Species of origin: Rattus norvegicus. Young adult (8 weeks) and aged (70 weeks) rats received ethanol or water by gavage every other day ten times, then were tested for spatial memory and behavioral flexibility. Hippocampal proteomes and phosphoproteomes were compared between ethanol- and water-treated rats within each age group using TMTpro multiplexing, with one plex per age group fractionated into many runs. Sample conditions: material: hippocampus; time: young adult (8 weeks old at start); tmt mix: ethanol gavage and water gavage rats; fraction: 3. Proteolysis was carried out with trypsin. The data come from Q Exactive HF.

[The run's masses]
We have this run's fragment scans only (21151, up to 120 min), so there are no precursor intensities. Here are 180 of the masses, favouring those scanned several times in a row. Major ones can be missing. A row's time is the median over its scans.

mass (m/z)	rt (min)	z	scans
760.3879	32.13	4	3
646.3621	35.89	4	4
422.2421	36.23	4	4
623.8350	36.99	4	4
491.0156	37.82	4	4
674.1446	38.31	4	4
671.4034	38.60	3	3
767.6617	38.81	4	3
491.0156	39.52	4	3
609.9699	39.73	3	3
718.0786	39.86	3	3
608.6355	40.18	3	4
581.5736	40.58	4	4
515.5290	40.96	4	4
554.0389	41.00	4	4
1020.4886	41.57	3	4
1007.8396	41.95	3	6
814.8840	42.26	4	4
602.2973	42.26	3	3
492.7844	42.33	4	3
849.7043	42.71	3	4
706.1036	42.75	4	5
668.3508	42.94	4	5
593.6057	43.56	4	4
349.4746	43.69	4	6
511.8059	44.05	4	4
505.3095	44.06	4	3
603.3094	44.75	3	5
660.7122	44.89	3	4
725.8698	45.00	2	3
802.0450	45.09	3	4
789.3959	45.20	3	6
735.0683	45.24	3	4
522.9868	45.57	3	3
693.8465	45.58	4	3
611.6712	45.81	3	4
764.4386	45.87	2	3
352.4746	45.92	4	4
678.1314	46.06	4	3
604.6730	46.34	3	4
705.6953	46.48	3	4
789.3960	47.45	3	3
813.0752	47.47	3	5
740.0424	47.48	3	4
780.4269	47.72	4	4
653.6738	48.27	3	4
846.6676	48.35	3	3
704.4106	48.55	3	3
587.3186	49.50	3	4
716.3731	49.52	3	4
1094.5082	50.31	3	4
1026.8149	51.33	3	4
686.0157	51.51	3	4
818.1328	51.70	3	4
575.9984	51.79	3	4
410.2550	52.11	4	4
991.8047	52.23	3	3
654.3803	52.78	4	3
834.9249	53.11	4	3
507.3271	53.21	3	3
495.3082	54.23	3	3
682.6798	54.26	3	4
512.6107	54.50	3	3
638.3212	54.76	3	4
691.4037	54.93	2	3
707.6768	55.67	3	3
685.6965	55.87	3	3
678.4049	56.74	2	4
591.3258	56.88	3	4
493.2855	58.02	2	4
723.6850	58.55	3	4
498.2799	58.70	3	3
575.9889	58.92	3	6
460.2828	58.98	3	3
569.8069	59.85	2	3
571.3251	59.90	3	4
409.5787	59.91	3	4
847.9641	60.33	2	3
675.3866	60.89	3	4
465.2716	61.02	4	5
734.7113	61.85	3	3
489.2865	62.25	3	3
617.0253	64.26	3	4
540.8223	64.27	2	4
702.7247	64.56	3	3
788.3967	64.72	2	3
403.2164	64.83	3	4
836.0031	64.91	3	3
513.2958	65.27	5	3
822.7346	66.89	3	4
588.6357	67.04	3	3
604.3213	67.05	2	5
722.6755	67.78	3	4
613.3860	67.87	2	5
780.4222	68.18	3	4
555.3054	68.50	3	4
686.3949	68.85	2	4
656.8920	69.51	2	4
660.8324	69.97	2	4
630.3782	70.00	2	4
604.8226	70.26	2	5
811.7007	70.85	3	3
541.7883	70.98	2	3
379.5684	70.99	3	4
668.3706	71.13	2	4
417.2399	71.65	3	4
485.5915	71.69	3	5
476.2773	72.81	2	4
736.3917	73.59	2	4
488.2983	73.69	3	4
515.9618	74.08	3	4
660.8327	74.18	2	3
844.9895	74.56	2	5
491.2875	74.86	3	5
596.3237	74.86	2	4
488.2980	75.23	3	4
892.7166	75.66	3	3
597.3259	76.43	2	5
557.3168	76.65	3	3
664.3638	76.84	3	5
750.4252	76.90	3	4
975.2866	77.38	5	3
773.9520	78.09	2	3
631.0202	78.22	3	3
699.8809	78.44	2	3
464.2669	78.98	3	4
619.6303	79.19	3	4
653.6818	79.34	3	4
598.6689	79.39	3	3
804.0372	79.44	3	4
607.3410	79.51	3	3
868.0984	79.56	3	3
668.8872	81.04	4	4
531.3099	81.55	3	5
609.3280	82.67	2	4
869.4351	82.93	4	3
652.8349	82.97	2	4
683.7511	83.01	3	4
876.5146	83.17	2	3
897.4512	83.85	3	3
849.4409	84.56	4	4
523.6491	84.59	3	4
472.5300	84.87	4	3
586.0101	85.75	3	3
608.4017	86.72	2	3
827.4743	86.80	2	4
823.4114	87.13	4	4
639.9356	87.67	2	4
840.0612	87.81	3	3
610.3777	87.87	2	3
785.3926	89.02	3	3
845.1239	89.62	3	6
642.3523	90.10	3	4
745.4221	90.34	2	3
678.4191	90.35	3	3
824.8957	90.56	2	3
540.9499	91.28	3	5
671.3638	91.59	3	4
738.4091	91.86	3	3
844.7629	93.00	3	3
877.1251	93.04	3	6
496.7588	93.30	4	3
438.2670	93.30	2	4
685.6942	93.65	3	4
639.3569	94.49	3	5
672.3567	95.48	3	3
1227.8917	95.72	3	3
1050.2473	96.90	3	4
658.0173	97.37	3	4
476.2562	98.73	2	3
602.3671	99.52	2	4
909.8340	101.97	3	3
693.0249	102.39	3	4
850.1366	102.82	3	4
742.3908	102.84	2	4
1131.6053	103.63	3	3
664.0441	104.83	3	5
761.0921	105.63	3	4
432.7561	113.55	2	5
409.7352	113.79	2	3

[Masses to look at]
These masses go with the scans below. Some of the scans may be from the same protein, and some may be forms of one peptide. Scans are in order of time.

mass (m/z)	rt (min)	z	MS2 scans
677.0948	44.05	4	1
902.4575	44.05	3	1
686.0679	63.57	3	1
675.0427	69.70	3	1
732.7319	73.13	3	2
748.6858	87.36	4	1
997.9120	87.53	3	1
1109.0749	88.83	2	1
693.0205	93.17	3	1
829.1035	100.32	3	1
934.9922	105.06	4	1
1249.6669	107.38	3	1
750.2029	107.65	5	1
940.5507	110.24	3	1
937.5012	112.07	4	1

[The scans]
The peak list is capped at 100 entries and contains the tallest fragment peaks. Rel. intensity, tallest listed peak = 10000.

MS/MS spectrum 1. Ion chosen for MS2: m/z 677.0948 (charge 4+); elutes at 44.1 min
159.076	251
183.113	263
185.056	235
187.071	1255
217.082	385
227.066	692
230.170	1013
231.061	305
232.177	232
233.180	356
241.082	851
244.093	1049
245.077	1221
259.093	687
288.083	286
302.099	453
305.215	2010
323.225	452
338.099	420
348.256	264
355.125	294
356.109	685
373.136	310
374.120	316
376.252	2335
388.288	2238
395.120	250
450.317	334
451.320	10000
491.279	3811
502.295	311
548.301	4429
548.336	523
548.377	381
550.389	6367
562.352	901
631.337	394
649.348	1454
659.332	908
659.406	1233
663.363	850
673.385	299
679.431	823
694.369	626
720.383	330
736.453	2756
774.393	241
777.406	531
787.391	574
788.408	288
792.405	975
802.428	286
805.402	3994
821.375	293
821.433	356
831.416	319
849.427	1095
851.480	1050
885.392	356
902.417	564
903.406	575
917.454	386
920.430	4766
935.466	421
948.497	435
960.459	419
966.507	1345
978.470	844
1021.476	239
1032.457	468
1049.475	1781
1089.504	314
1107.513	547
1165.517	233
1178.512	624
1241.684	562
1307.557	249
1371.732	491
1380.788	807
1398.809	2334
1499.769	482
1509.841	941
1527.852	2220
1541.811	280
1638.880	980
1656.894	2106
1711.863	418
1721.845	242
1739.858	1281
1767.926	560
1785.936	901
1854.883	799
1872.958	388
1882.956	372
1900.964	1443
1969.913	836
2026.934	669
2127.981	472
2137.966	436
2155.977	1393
Fragment matches: 159.076: int(GE-CO), 187.071: int(GE), 217.082: int(DE-CO), 227.066: int(DE-H2O), 231.061: int(DD), 241.082: int(EE-H2O), 244.093: int(QD), 245.077: int(DE), 259.093: int(EE), 288.083: int(DDG), 302.099: int(DGE), 305.215: cleaved tag, 348.256: a1, 355.125: int(EQD-H2O), 356.109: int(DEE-H2O), 373.136: int(EQD), 374.120: int(DEE), 376.252: b1, 451.320: y1, 491.279: b2, 548.301: b3, 548.336: int(K(+304.21)D), 550.389: y2, 562.352: int(EK(+304.21)), 659.332: b4-H2O, 663.363: int(K(+304.21)DD), 679.431: y3, 720.383: int(K(+304.21)DDG), 736.453: y4, 777.406: a5, 787.391: b5-H2O, 792.405: int(EK(+304.21)DD), 805.402: b5, 851.480: y5, 902.417: b6-H2O, 903.406: b6-NH3, 920.430: b6, 948.497: y6-H2O, 966.507: y6, 1021.476: a7, 1049.475: b7, 1178.512: b8, 1307.557: b9, 1380.788: y7-H2O, 1398.809: y7, 1509.841: y8-H2O, 1527.852: y8, 1638.880: y9-H2O, 1656.894: y9, 1711.863: a10, 1721.845: b10-H2O, 1739.858: b10, 1767.926: y10-H2O, 1785.936: y10, 1854.883: b11, 1882.956: y11-H2O, 1900.964: y11, 1969.913: b12, 2026.934: b13, 2127.981: a14, 2137.966: b14-H2O, 2155.977: b14
Assignment: (+304.21)-ADGEQDEEEK(+304.21)DDGEVK(+304.21)
Assignment confidence: 99%
Source protein: Cell division cycle and apoptosis regulator protein 1 (Ccar1, D4A2P1)

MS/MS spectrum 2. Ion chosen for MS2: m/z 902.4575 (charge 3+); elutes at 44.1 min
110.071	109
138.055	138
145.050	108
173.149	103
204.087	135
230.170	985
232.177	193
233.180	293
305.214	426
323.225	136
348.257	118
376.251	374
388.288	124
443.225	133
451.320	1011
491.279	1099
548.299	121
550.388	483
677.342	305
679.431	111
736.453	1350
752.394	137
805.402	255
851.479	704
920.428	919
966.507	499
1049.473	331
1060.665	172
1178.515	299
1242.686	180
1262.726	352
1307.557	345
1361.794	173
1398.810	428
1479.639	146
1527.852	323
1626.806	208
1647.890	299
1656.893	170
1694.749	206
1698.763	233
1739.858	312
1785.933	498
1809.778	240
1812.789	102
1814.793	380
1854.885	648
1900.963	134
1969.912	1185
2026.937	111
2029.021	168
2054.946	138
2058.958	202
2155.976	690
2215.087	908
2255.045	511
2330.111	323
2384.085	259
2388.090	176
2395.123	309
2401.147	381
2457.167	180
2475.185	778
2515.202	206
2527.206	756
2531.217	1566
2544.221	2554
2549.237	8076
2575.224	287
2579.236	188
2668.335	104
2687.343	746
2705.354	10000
Same neutral mass as scan 1, in a different charge state and at about the same time. Shared peaks include scan 1's y4, y5, y6, y7, y8, y9, y10 and y11.
Fragment matches: 305.214: cleaved tag, 348.257: a1, 376.251: b1, 451.320: y1, 491.279: b2, 548.299: b3, 550.388: y2, 677.342: b4, 679.431: y3, 736.453: y4, 805.402: b5, 851.479: y5, 920.428: b6, 966.507: y6, 1049.473: b7, 1178.515: b8, 1307.557: b9, 1398.810: y7, 1527.852: y8, 1656.893: y9, 1739.858: b10, 1785.933: y10, 1854.885: b11, 1900.963: y11, 1969.912: b12, 2026.937: b13, 2029.021: y12, 2155.976: b14, 2215.087: y14, 2255.045: b15, 2330.111: y15, 2705.354: parent
Assignment: (+304.21)-ADGEQDEEEK(+304.21)DDGEVK(+304.21)
Assignment confidence: 99%
Source protein: Cell division cycle and apoptosis regulator protein 1 (Ccar1, D4A2P1)

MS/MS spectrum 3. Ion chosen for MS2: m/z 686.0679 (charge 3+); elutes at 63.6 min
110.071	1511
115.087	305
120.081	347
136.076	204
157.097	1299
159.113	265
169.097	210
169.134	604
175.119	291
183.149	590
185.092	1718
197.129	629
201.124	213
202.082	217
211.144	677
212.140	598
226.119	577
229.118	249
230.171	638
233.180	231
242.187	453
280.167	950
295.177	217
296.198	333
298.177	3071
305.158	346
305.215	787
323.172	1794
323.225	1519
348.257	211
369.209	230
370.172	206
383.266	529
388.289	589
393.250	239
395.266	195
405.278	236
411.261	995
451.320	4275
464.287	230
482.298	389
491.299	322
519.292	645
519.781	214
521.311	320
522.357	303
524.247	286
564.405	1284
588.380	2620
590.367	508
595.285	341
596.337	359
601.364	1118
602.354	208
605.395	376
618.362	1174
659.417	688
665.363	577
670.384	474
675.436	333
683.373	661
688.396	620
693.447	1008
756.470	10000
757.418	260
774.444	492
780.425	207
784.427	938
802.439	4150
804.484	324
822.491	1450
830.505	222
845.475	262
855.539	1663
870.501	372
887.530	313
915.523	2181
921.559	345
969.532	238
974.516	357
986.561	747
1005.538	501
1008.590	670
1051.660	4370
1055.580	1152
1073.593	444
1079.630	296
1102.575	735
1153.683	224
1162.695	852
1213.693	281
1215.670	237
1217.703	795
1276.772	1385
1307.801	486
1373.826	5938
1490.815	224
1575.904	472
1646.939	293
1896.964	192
Fragment matches: 110.071: Imm-H, 157.097: a2, 169.097: int(PA), 169.134: int(PV-CO), 183.149: int(PL-CO), 185.092: b2, 197.129: int(PV), 202.082: int(GGS), 211.144: int(PL), 226.119: int(PQ), 280.167: b3-H2O, 296.198: int(PVV), 298.177: b3, 305.215: cleaved tag, 323.172: int(PPQ), 383.266: a4, 393.250: b4-H2O, 395.266: int(PLLA), 411.261: b4, 451.320: y1, 464.287: b5-H2O, 482.298: b5, 519.292: int(PPQPV), 521.311: b6-H2O, 588.380: y2, 590.367: y8++, 596.337: b7, 618.362: int(PPQPVV), 659.417: y3, 665.363: b8-H2O, 683.373: b8, 756.470: y4, 780.425: b9, 855.539: y5, 1005.538: b11, 1051.660: y7, 1162.695: y8-NH3, 1276.772: y9, 1373.826: y10
Assignment: SPLLAGGSPPQPVVPAHK(+304.21)
Assignment confidence: 99%
Source protein: Nucleoporin NUP35 (Nup35, Q68FY1)

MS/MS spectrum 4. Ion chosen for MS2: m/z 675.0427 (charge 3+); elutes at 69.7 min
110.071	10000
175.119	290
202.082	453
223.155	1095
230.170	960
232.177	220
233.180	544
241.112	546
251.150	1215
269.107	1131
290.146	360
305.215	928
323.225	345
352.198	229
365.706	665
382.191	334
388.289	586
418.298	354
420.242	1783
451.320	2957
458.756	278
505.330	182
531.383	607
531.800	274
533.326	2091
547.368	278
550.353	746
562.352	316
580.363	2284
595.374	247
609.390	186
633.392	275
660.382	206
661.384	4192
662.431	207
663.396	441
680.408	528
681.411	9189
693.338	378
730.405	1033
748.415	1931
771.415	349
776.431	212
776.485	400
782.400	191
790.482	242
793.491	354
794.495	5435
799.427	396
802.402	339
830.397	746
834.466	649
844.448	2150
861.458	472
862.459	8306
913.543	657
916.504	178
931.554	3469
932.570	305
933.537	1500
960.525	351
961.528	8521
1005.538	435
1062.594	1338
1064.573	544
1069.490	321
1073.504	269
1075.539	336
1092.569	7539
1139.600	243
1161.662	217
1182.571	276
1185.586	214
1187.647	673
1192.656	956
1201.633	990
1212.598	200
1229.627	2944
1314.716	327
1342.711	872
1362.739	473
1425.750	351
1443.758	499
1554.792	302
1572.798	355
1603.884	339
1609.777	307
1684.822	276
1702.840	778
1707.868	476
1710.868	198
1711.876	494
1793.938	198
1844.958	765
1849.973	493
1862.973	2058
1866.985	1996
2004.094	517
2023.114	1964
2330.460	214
Fragment matches: 110.071: Imm-H, 202.082: int(SN), 223.155: int(HL-CO), 241.112: int(MH-CO), 251.150: int(HL), 269.107: int(MH), 305.215: cleaved tag, 352.198: int(HLT), 382.191: int(MHL), 420.242: b1, 451.320: y1, 505.330: a2, 531.800: y6++, 533.326: b2, 562.352: y2-H2O, 580.363: y2, 633.392: a3, 661.384: b3, 663.396: y3-H2O, 681.411: y3, 730.405: b4-H2O, 748.415: b4, 776.485: y4-H2O, 794.495: y4, 834.466: a5, 844.448: b5-H2O, 862.459: b5, 913.543: y5-H2O, 931.554: y5, 933.537: a6, 961.528: b6, 1062.594: y6, 1064.573: a7, 1075.539: b7-NH3, 1092.569: b7, 1161.662: y7, 1201.633: a8, 1212.598: b8-NH3, 1229.627: b8, 1314.716: a9, 1342.711: b9, 1362.739: y9, 1425.750: b10-H2O, 1443.758: b10, 1554.792: b11-H2O, 1572.798: b11, 1603.884: y11, 2023.114: parent
Assignment: (+304.21)-DLQSNVMHLTEK(+304.21)
Assignment confidence: 99%
Source protein: ATP-dependent 6-phosphofructokinase, platelet type (Pfkp, P47860)

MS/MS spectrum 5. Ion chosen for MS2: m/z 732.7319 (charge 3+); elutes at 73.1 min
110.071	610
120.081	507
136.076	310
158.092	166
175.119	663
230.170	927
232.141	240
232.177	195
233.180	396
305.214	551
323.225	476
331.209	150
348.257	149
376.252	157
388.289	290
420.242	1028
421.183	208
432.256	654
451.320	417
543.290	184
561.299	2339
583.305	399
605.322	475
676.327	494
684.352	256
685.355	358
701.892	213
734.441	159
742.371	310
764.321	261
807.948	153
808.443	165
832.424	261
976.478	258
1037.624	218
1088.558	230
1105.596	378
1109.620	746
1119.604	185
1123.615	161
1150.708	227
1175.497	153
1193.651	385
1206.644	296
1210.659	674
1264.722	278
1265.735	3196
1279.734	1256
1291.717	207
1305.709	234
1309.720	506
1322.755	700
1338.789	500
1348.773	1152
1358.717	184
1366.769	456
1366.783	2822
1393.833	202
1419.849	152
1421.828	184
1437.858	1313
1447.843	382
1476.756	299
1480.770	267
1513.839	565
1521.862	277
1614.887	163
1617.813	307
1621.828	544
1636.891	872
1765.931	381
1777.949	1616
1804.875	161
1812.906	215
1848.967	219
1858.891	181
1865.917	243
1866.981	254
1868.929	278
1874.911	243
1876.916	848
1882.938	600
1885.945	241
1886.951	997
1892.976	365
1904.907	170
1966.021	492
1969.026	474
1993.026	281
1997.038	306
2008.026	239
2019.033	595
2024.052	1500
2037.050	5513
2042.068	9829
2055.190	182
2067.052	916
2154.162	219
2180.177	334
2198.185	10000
Fragment matches: 120.081: Imm-F, 136.076: Imm-Y, 158.092: y1-NH3, 175.119: y1, 232.141: y2, 305.214: cleaved tag, 331.209: y3, 420.242: b1, 432.256: y4, 543.290: y5-H2O, 561.299: y5, 583.305: b2, 676.327: y6, 684.352: b3, 1088.558: b7, 1848.967: b11-NH3
Assignment: (+304.21)-DYTFSGLK(+304.21)DETVGR
Assignment confidence: 90%
Source protein: Protein XRP2 (Rp2, A6JZU2)

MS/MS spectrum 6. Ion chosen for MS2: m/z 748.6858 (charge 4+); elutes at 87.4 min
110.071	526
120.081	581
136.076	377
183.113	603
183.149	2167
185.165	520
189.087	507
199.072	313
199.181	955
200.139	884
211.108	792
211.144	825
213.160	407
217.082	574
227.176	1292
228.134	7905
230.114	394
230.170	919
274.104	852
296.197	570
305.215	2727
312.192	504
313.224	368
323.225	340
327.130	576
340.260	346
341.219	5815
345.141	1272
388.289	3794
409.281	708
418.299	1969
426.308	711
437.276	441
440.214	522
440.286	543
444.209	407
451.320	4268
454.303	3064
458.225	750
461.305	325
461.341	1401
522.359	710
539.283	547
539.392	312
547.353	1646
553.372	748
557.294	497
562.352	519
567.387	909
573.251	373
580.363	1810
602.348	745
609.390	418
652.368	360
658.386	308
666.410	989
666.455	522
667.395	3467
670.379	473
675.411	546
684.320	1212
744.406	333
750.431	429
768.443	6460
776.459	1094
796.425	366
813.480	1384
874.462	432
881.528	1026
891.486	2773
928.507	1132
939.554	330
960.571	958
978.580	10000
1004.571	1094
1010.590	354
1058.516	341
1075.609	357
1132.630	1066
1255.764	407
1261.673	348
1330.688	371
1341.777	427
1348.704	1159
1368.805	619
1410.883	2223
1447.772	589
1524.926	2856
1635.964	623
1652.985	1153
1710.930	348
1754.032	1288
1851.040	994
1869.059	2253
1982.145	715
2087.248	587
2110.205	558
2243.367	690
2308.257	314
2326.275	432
Fragment matches: 183.149: int(PI-CO), 185.165: int(IV-CO), 189.087: int(TS), 199.072: int(SE-H2O), 199.181: int(II-CO), 200.139: a2, 211.108: b2-NH3, 211.144: int(PI), 213.160: int(IV), 217.082: int(SE), 227.176: int(II), 228.134: b2, 230.114: int(TQ), 274.104: int(SEG), 305.215: cleaved tag, 312.192: int(PIT), 313.224: a3, 327.130: int(DTQ-H2O), 340.260: int(III), 341.219: b3, 345.141: int(DTQ), 426.308: a4, 437.276: b4-NH3, 451.320: y1, 454.303: b4, 458.225: int(IDTQ), 539.392: a5, 547.353: int(NK(+304.21)), 562.352: y2-H2O, 567.387: b5, 580.363: y2, 666.455: b6, 667.395: y3, 675.411: int(QNK(+304.21)), 750.431: y4-H2O, 768.443: y4, 776.459: int(TQNK(+304.21)), 881.528: y5, 939.554: b9, 960.571: y6-H2O, 978.580: y6, 1010.590: b10, 1410.883: y7, 1524.926: y8, 1635.964: y9-NH3, 1652.985: y9, 1754.032: y10, 1851.040: y11-H2O, 1869.059: y11, 1982.145: y12, 2110.205: y14, 2308.257: y16-H2O, 2326.275: y16
Assignment: LNIIIVSEGAIDTQNK(+304.21)PITSEK(+304.21)
Assignment confidence: 99%
Source protein: ATP-dependent 6-phosphofructokinase, platelet type (Pfkp, P47860)

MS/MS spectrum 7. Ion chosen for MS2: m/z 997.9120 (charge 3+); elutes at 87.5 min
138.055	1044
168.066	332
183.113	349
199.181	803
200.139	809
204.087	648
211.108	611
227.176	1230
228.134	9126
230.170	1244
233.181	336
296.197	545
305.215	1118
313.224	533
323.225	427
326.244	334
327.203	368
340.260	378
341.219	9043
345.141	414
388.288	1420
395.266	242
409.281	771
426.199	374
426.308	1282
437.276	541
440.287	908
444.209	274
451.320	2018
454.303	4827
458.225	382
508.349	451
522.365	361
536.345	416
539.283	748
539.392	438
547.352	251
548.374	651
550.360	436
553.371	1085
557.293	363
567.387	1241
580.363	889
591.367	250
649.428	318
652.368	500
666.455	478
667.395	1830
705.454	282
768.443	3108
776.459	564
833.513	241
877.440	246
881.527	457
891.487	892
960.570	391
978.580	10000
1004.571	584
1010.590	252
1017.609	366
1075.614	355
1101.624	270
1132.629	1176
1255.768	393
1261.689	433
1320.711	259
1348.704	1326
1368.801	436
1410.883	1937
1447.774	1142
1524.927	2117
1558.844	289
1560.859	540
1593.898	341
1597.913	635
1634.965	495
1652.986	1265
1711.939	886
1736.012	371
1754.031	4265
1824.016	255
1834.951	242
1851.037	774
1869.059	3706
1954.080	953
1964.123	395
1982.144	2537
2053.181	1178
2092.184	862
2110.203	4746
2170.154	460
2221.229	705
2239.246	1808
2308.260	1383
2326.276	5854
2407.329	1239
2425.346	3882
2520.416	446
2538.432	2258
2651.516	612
Same neutral mass as scan 6, at another charge and at about the same time. The peaks in common include scan 6's y7, y8, y9, y10, y11, y12, y14 and y16.
Fragment matches: 199.181: int(II-CO), 200.139: a2, 211.108: b2-NH3, 227.176: int(II), 228.134: b2, 305.215: cleaved tag, 313.224: a3, 326.244: int(IIV), 340.260: int(III), 341.219: b3, 345.141: int(DTQ), 426.308: a4, 437.276: b4-NH3, 451.320: y1, 454.303: b4, 458.225: int(IDTQ), 539.392: a5, 547.352: int(NK(+304.21)), 550.360: b5-NH3, 567.387: b5, 580.363: y2, 649.428: b6-NH3, 666.455: b6, 667.395: y3, 768.443: y4, 776.459: int(TQNK(+304.21)), 881.527: y5, 960.570: y6-H2O, 978.580: y6, 1010.590: b10, 1410.883: y7, 1524.927: y8, 1634.965: y9-H2O, 1652.986: y9, 1736.012: y10-H2O, 1754.031: y10, 1851.037: y11-H2O, 1869.059: y11, 1964.123: y12-H2O, 1982.144: y12, 2053.181: y13, 2092.184: y14-H2O, 2110.203: y14, 2221.229: y15-H2O, 2239.246: y15, 2308.260: y16-H2O, 2326.276: y16, 2407.329: y17-H2O, 2425.346: y17, 2520.416: y18-H2O, 2538.432: y18, 2651.516: y19
Assignment: LNIIIVSEGAIDTQNK(+304.21)PITSEK(+304.21)
Assignment confidence: 99%
Source protein: ATP-dependent 6-phosphofructokinase, platelet type (Pfkp, P47860)

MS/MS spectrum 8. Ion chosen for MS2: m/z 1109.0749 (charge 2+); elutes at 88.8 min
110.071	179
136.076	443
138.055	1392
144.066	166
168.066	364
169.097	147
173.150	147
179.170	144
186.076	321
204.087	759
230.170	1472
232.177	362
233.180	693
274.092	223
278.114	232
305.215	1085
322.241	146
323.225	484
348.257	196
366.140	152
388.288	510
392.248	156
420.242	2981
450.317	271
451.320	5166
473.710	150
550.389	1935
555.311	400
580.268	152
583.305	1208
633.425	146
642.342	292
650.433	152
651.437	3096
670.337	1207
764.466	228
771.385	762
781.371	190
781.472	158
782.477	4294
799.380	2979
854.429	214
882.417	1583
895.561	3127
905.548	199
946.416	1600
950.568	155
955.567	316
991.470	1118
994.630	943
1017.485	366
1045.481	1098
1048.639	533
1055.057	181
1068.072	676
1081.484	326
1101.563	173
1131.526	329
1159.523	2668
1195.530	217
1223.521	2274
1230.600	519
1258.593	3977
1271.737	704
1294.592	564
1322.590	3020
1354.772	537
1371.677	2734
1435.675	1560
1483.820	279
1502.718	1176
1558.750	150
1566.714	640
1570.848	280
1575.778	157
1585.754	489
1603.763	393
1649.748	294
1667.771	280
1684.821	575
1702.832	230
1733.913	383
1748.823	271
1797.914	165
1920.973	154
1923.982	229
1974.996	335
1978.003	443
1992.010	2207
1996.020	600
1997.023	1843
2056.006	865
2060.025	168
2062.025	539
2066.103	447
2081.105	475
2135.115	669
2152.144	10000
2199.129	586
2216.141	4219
Fragment matches: 136.076: Imm-Y, 278.114: int(YN), 305.215: cleaved tag, 392.248: a1, 420.242: b1, 451.320: y1, 550.389: y2, 555.311: a2, 583.305: b2, 633.425: y3-H2O, 642.342: a3, 651.437: y3, 670.337: b3, 764.466: y4-H2O, 771.385: a4, 781.371: b4-H2O, 782.477: y4, 799.380: b4, 882.417: b5-CH4SO, 895.561: y5, 946.416: b5, 994.630: y6, 1045.481: b6-CH4SO, 1159.523: b7-CH4SO, 1195.530: a7, 1223.521: b7, 1258.593: b8-CH4SO, 1271.737: y8, 1294.592: a8, 1322.590: b8, 1354.772: y9-CH4SO, 1371.677: b9-CH4SO, 1435.675: b9, 1483.820: y10-CH4SO, 1502.718: b10-CH4SO, 1566.714: b10, 1570.848: y11-CH4SO, 1603.763: b11-CH4SO, 1649.748: b11-H2O, 1667.771: b11, 1702.832: b12-CH4SO, 1733.913: y12-CH4SO, 1748.823: b12-H2O, 1797.914: y12
Assignment: (+304.21)-DYSEM(+15.99)YNVIMTVK(+304.21)
Assignment confidence: 99%
Source protein: Sodium-dependent neutral amino acid transporter SLC6A17 (Slc6a17, P31662)

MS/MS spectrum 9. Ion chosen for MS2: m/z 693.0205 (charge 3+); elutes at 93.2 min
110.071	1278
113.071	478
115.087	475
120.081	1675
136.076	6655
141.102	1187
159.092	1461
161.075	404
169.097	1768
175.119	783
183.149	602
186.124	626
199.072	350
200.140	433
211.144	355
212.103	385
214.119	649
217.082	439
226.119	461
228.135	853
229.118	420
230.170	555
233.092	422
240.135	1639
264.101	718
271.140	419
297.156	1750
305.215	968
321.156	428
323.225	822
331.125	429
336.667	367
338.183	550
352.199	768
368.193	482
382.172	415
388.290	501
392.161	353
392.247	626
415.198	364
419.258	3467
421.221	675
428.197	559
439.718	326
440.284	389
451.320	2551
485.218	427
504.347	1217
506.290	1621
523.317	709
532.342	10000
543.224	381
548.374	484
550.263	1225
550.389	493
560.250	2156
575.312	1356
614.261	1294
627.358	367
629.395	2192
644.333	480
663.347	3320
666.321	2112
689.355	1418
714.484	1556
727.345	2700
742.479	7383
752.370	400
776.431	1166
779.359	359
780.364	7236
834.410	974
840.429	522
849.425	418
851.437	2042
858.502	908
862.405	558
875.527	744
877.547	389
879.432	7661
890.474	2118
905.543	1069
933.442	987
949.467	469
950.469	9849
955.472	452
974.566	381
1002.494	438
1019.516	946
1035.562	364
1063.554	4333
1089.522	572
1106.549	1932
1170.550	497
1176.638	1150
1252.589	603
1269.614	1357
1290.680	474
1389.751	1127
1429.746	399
Fragment matches: 226.119: int(GAP), 228.135: int(VGA), 240.135: int(APA), 264.101: y2, 271.140: int(NVG), 297.156: int(GAPA), 305.215: cleaved tag, 392.161: y4, 392.247: b1, 428.197: int(PAAGM), 440.284: int(IINV), 506.290: b2, 543.224: y6-NH3, 560.250: y6, 614.261: y7-NH3, 666.321: b3, 752.370: a4, 780.364: b4, 851.437: a5, 862.405: b5-NH3, 879.432: b5, 933.442: b6-NH3, 950.469: b6, 1035.562: a7, 1063.554: b7, 1176.638: b8, 1290.680: b9, 1389.751: b10, 1429.746: b11-NH3
Assignment: (+304.21)-SNC(+57.02)NVAIINVGAPAAGMN
Assignment confidence: 99%
Source protein: ATP-dependent 6-phosphofructokinase, platelet type (Pfkp, P47860)

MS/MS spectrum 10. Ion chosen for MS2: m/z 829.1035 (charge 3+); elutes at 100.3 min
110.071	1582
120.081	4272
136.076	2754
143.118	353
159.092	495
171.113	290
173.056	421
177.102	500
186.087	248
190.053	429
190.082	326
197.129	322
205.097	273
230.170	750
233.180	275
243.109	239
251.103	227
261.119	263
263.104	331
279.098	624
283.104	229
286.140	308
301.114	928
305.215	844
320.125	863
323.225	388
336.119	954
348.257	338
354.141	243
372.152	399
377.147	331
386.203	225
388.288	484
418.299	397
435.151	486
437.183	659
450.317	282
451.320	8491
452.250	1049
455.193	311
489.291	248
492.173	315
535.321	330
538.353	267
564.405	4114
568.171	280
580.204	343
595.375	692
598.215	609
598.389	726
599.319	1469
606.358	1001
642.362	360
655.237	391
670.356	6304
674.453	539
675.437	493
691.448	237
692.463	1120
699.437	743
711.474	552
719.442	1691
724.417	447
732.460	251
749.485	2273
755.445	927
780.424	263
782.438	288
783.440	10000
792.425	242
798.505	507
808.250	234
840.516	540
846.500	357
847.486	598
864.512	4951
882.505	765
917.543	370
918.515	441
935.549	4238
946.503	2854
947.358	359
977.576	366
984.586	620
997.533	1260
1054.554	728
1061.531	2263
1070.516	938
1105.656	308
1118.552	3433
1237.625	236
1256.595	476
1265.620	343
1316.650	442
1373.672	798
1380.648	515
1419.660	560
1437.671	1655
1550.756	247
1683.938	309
Fragment matches: 120.081: Imm-F, 136.076: Imm-Y, 143.118: int(GL-CO), 171.113: int(GL), 173.056: int(DG), 177.102: int(GF-CO), 186.087: int(GQ), 205.097: int(GF), 251.103: int(YD-CO), 263.104: int(FD), 279.098: int(YD), 286.140: int(DGL), 301.114: int(N(+0.98)GQ), 305.215: cleaved tag, 320.125: int(DGF), 336.119: int(YDG), 372.152: int(AN(+0.98)GQ), 377.147: int(GFDG), 435.151: int(DGFD), 451.320: y1, 452.250: b1, 535.321: b2-CH4SO, 564.405: y2, 599.319: b2, 606.358: b3-CH4SO, 642.362: a3, 670.356: b3, 674.453: y3-H2O, 675.437: y3-NH3, 692.463: y3, 719.442: b4-CH4SO, 732.460: y4-NH3, 749.485: y4, 755.445: a4, 783.440: b4, 847.486: y5-NH3, 864.512: y5, 882.505: b5-CH4SO, 918.515: y6-NH3, 935.549: y6, 946.503: b5, 997.533: b6-CH4SO, 1054.554: b7-CH4SO, 1061.531: b6, 1105.656: y8, 1118.552: b7, 1237.625: a8, 1265.620: b8, 1316.650: b9-CH4SO, 1373.672: b10-CH4SO, 1380.648: b9, 1419.660: b10-H2O, 1437.671: b10, 1550.756: b11
Assignment: (+304.21)-M(+15.99)FAIYDGFDGLAN(+0.98)GQIK(+304.21)
Assignment confidence: 99%
Source protein: ATP-dependent 6-phosphofructokinase, platelet type (Pfkp, P47860)

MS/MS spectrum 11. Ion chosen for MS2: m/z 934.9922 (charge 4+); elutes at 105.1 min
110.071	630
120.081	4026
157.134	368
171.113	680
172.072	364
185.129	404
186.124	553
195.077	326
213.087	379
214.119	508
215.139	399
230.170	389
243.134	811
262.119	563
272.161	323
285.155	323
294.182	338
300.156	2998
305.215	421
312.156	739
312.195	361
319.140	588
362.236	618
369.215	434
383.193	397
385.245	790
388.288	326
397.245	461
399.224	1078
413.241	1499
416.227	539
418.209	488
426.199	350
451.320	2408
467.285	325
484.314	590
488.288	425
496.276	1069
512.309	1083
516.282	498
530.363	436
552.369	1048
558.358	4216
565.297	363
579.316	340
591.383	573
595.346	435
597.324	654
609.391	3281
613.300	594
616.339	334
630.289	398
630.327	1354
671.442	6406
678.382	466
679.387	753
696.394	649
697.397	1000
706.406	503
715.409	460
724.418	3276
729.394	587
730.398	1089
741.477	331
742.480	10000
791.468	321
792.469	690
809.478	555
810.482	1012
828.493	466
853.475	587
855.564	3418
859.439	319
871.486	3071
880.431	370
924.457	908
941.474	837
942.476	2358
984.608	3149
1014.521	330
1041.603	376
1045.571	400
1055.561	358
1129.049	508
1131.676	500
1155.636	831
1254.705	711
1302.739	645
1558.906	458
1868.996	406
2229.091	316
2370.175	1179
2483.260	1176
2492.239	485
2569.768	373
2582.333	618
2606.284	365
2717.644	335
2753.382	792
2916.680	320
Fragment matches: 110.071: Imm-H, 120.081: Imm-F, 157.134: int(IA-CO), 171.113: int(AV), 172.072: int(NG), 185.129: int(IA), 186.124: int(VN-CO), 214.119: int(VN), 215.139: int(LE-CO), 243.134: int(LE), 262.119: int(FN), 285.155: int(NGL), 305.215: cleaved tag, 319.140: int(FNG), 362.236: b1, 451.320: y1, 530.363: a3, 552.369: y2, 558.358: b3, 591.383: y3-H2O, 609.391: y3, 671.442: b4, 706.406: y4-H2O, 724.418: y4, 742.480: b5, 853.475: y5-H2O, 855.564: b6, 871.486: y5, 984.608: b7, 1129.049: b18++, 1131.676: b8, 1155.636: y8, 1254.705: y9, 1302.739: b10, 2370.175: b19, 2483.260: b20, 2492.239: y20, 2582.333: b21, 2606.284: y21, 2753.382: b23
Assignment: (+304.21)-GPVIALEFNGDDAVQEC(+57.02)HLIVNGLFN(+0.98)GTK(+304.21)
Assignment confidence: 99%
Source protein: Protein XRP2 (Rp2, A6JZU2)

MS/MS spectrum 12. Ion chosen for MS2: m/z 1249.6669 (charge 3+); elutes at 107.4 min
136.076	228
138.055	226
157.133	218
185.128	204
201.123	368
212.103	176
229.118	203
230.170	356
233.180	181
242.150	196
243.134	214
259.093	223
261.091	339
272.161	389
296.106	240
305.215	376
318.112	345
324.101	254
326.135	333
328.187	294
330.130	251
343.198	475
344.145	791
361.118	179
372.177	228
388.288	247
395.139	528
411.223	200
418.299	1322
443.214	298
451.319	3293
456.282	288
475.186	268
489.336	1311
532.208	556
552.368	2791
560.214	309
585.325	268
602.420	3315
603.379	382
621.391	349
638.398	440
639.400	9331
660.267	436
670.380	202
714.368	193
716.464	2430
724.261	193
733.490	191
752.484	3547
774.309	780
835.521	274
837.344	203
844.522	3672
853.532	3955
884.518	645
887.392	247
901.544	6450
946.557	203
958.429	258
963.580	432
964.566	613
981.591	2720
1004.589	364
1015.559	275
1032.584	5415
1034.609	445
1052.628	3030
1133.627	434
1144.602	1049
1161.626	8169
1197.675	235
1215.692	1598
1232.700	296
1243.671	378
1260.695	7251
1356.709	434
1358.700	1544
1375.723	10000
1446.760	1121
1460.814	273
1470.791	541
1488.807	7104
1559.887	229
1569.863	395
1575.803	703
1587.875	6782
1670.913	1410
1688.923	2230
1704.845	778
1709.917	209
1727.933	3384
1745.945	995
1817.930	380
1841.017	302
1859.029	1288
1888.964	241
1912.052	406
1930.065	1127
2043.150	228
Fragment matches: 136.076: Imm-Y, 157.133: int(AI-CO), 185.128: int(AI), 201.123: int(VT), 229.118: int(EV), 242.150: int(GLA), 243.134: int(IE), 259.093: int(EE), 261.091: int(ME), 272.161: int(TGL), 296.106: int(C(+57.02)Y-CO), 305.215: cleaved tag, 318.112: int(GME), 324.101: int(C(+57.02)Y), 326.135: int(EVD-H2O), 328.187: int(VDL), 330.130: int(EEA), 343.198: int(QTI), 344.145: int(EVD), 361.118: int(EAC(+57.02)), 372.177: int(IEE), 395.139: int(AC(+57.02)Y), 418.299: b1, 443.214: int(AIEE), 451.319: y1, 475.186: int(MEVD), 489.336: b2, 552.368: y2, 602.420: b3, 621.391: y3-H2O, 639.400: y3, 716.464: b4, 752.484: y4, 835.521: y5-H2O, 844.522: b5, 853.532: y5, 884.518: b6-NH3, 901.544: b6, 963.580: y6-H2O, 964.566: y6-NH3, 981.591: y6, 1004.589: a7, 1015.559: b7-NH3, 1032.584: b7, 1034.609: y7-H2O, 1052.628: y7, 1133.627: a8, 1144.602: b8-NH3, 1161.626: b8, 1197.675: y8-H2O, 1215.692: y8, 1232.700: a9, 1243.671: parent-H2O+++, 1260.695: b9, 1358.700: b10-NH3, 1375.723: b10, 1446.760: y10, 1460.814: a11, 1470.791: b11-H2O, 1488.807: b11, 1559.887: a12, 1569.863: b12-H2O, 1575.803: y11, 1587.875: b12, 1670.913: b13-H2O, 1688.923: b13, 1704.845: y12, 1727.933: b14-H2O, 1745.945: b14, 1817.930: y13, 1841.017: b15-H2O, 1859.029: b15, 1888.964: y14, 1912.052: b16-H2O, 1930.065: b16, 2043.150: b17
Assignment: (+304.21)-LAINQGMEVDLVTGLAIEEAC(+57.02)YAQTISTK(+304.21)
Assignment confidence: 99%
Source protein: Methylglutaconyl-CoA hydratase, mitochondrial (Auh, F1LU71)

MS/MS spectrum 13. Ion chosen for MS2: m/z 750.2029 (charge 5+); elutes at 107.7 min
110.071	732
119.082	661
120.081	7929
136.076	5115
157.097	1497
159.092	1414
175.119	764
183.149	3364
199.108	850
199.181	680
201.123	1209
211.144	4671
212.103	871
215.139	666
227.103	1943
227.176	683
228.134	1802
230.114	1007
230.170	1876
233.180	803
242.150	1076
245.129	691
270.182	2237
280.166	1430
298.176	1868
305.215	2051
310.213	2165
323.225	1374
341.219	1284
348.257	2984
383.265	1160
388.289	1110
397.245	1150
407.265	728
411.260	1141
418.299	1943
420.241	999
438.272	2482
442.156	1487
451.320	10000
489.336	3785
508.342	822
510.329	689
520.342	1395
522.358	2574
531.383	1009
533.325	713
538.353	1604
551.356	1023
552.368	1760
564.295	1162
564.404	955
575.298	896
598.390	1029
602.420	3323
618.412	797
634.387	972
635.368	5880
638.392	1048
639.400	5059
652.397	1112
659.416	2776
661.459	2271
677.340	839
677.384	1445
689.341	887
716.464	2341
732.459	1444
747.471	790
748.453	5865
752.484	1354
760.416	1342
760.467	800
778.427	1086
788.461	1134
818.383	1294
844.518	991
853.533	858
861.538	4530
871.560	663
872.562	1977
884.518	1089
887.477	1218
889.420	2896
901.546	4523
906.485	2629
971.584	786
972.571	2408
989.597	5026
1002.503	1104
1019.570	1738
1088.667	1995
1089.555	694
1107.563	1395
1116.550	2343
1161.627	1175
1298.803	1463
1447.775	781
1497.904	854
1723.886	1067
The same neutral mass as scan 12, in a different charge state and at about the same time. Recurring here: that scan's b5, b6, b8, y1, y2, y3, y4 and y5.
Fragment matches: 136.076: Imm-Y, 242.150: int(GLA), 305.215: cleaved tag, 418.299: b1, 451.320: y1, 489.336: b2, 552.368: y2, 602.420: b3, 639.400: y3, 716.464: b4, 752.484: y4, 844.518: b5, 853.533: y5, 884.518: b6-NH3, 901.546: b6, 1161.627: b8
Assignment: (+304.21)-LAINQGMEVDLVTGLAIEEAC(+57.02)YAQTISTK(+304.21)
Assignment confidence: 90%
Source protein: Methylglutaconyl-CoA hydratase, mitochondrial (Auh, F1LU71)

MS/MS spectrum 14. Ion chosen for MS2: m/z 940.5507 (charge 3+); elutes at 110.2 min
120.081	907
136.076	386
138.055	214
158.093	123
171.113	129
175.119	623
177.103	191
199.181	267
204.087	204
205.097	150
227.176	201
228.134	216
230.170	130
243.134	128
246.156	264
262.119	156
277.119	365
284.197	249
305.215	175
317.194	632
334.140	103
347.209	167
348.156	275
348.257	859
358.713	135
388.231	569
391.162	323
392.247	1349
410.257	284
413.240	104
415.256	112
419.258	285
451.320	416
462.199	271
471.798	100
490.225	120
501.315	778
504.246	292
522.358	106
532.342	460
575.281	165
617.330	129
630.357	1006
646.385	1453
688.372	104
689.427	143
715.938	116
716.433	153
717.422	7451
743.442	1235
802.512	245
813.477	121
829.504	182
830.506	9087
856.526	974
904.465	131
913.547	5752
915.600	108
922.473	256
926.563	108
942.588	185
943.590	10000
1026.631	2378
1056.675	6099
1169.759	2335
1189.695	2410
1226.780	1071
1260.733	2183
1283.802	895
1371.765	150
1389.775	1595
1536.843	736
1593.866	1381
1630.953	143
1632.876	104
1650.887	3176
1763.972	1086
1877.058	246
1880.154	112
Fragment matches: 120.081: Imm-F, 136.076: Imm-Y, 158.093: y1-NH3, 171.113: int(IG), 175.119: y1, 177.103: int(GF-CO), 199.181: int(LL-CO), 205.097: int(GF), 227.176: int(LL), 228.134: int(IN), 243.134: int(LE), 246.156: y2, 262.119: int(GGF), 277.119: int(FE), 284.197: int(IIG), 305.215: cleaved tag, 317.194: y3, 334.140: int(GFE), 348.156: int(FEA), 388.231: y4, 391.162: int(GGFE), 413.240: int(GLLE), 419.258: b1, 501.315: y5, 532.342: b2, 630.357: y6, 646.385: b3, 689.427: a4, 717.422: b4, 743.442: y7, 802.512: a5, 813.477: b5-NH3, 830.506: b5, 856.526: y8, 913.547: y9, 915.600: a6, 926.563: b6-NH3, 943.590: b6, 1026.631: y10, 1056.675: b7, 1169.759: b8, 1189.695: y11, 1226.780: b9, 1260.733: y12, 1283.802: b10, 1371.765: y13-H2O, 1389.775: y13, 1536.843: y14, 1593.866: y15, 1630.953: b13, 1632.876: y16-H2O, 1650.887: y16, 1763.972: y17, 1877.058: y18
Assignment: (+304.21)-NINALLIIGGFEAYLGLLELAAAR
Assignment confidence: 99%
Source protein: ATP-dependent 6-phosphofructokinase, platelet type (Pfkp, P47860)

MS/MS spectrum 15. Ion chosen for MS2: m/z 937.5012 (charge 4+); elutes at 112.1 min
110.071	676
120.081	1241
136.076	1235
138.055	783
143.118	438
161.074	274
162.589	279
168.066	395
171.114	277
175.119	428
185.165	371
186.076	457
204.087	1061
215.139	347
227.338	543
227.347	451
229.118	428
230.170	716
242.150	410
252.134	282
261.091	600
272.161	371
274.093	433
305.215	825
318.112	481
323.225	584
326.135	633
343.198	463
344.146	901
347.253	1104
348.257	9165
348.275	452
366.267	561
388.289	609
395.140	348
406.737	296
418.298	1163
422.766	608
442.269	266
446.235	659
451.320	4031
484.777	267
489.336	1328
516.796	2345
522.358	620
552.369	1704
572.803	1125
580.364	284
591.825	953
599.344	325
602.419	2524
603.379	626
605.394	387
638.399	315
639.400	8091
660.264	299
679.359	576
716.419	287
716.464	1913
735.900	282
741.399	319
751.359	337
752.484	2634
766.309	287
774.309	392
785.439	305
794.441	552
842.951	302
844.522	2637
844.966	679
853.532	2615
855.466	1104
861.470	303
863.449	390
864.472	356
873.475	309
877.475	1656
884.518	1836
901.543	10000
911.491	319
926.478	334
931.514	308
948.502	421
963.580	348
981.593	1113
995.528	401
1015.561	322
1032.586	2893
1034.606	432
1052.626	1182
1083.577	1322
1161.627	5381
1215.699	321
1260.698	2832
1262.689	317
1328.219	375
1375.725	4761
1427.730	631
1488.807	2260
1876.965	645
Same neutral mass as scan 13, at another charge, but 4 min later. The peaks in common include that scan's b5, b6, b8, y1, y2, y3, y4 and y5.
Fragment matches: 136.076: Imm-Y, 143.118: int(GL-CO), 171.114: int(GL), 215.139: int(TI), 229.118: int(EV), 242.150: int(GLA), 261.091: int(ME), 272.161: int(TGL), 305.215: cleaved tag, 318.112: int(GME), 326.135: int(EVD-H2O), 343.198: int(QTI), 344.146: int(EVD), 395.140: int(AC(+57.02)Y), 418.298: b1, 451.320: y1, 489.336: b2, 552.369: y2, 599.344: y8-H2O++, 602.419: b3, 639.400: y3, 679.359: y9-H2O++, 716.464: b4, 752.484: y4, 844.522: b5, 853.532: y5, 884.518: b6-NH3, 901.543: b6, 963.580: y6-H2O, 981.593: y6, 1015.561: b7-NH3, 1032.586: b7, 1052.626: y7, 1161.627: b8, 1215.699: y8, 1260.698: b9, 1375.725: b10, 1488.807: b11
Assignment: (+304.21)-LAINQGMEVDLVTGLAIEEAC(+57.02)YAQTISTK(+304.21)
Assignment confidence: 99%
Source protein: Methylglutaconyl-CoA hydratase, mitochondrial (Auh, F1LU71)

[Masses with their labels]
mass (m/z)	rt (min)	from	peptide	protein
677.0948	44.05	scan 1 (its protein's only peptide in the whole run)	(+304.21)-ADGEQDEEEK(+304.21)DDGEVK(+304.21)	Ccar1 (rests on one peptide)
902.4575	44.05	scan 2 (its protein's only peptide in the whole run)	(+304.21)-ADGEQDEEEK(+304.21)DDGEVK(+304.21)	Ccar1 (rests on one peptide)
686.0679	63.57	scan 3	SPLLAGGSPPQPVVPAHK(+304.21)	Nup35
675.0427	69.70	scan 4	(+304.21)-DLQSNVMHLTEK(+304.21)	Pfkp
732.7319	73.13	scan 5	(+304.21)-DYTFSGLK(+304.21)DETVGR	Rp2
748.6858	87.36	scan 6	LNIIIVSEGAIDTQNK(+304.21)PITSEK(+304.21)	Pfkp
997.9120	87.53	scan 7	LNIIIVSEGAIDTQNK(+304.21)PITSEK(+304.21)	Pfkp
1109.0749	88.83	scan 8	(+304.21)-DYSEM(+15.99)YNVIMTVK(+304.21)	Slc6a17
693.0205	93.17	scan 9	(+304.21)-SNC(+57.02)NVAIINVGAPAAGMN	Pfkp
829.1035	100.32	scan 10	(+304.21)-M(+15.99)FAIYDGFDGLAN(+0.98)GQIK(+304.21)	Pfkp
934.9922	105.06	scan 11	(+304.21)-GPVIALEFNGDDAVQEC(+57.02)HLIVNGLFN(+0.98)GTK(+304.21)	Rp2
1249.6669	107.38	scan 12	(+304.21)-LAINQGMEVDLVTGLAIEEAC(+57.02)YAQTISTK(+304.21)	Auh
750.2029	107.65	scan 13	(+304.21)-LAINQGMEVDLVTGLAIEEAC(+57.02)YAQTISTK(+304.21)	Auh
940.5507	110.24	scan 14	(+304.21)-NINALLIIGGFEAYLGLLELAAAR	Pfkp
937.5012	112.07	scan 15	(+304.21)-LAINQGMEVDLVTGLAIEEAC(+57.02)YAQTISTK(+304.21)	Auh

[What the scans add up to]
- Scans 4, 6, 7, 9, 10 and 14: 5 peptides of ATP-dependent 6-phosphofructokinase, platelet type (Pfkp, P47860). These scans cover residues 266-287, 409-426, 443-459, 499-522 and 614-625 of its 788 residues.
- Scans 5 and 11: 2 peptides of Protein XRP2 (Rp2, A6JZU2). These scans cover residues 39-52 and 295-323 of its 350 residues.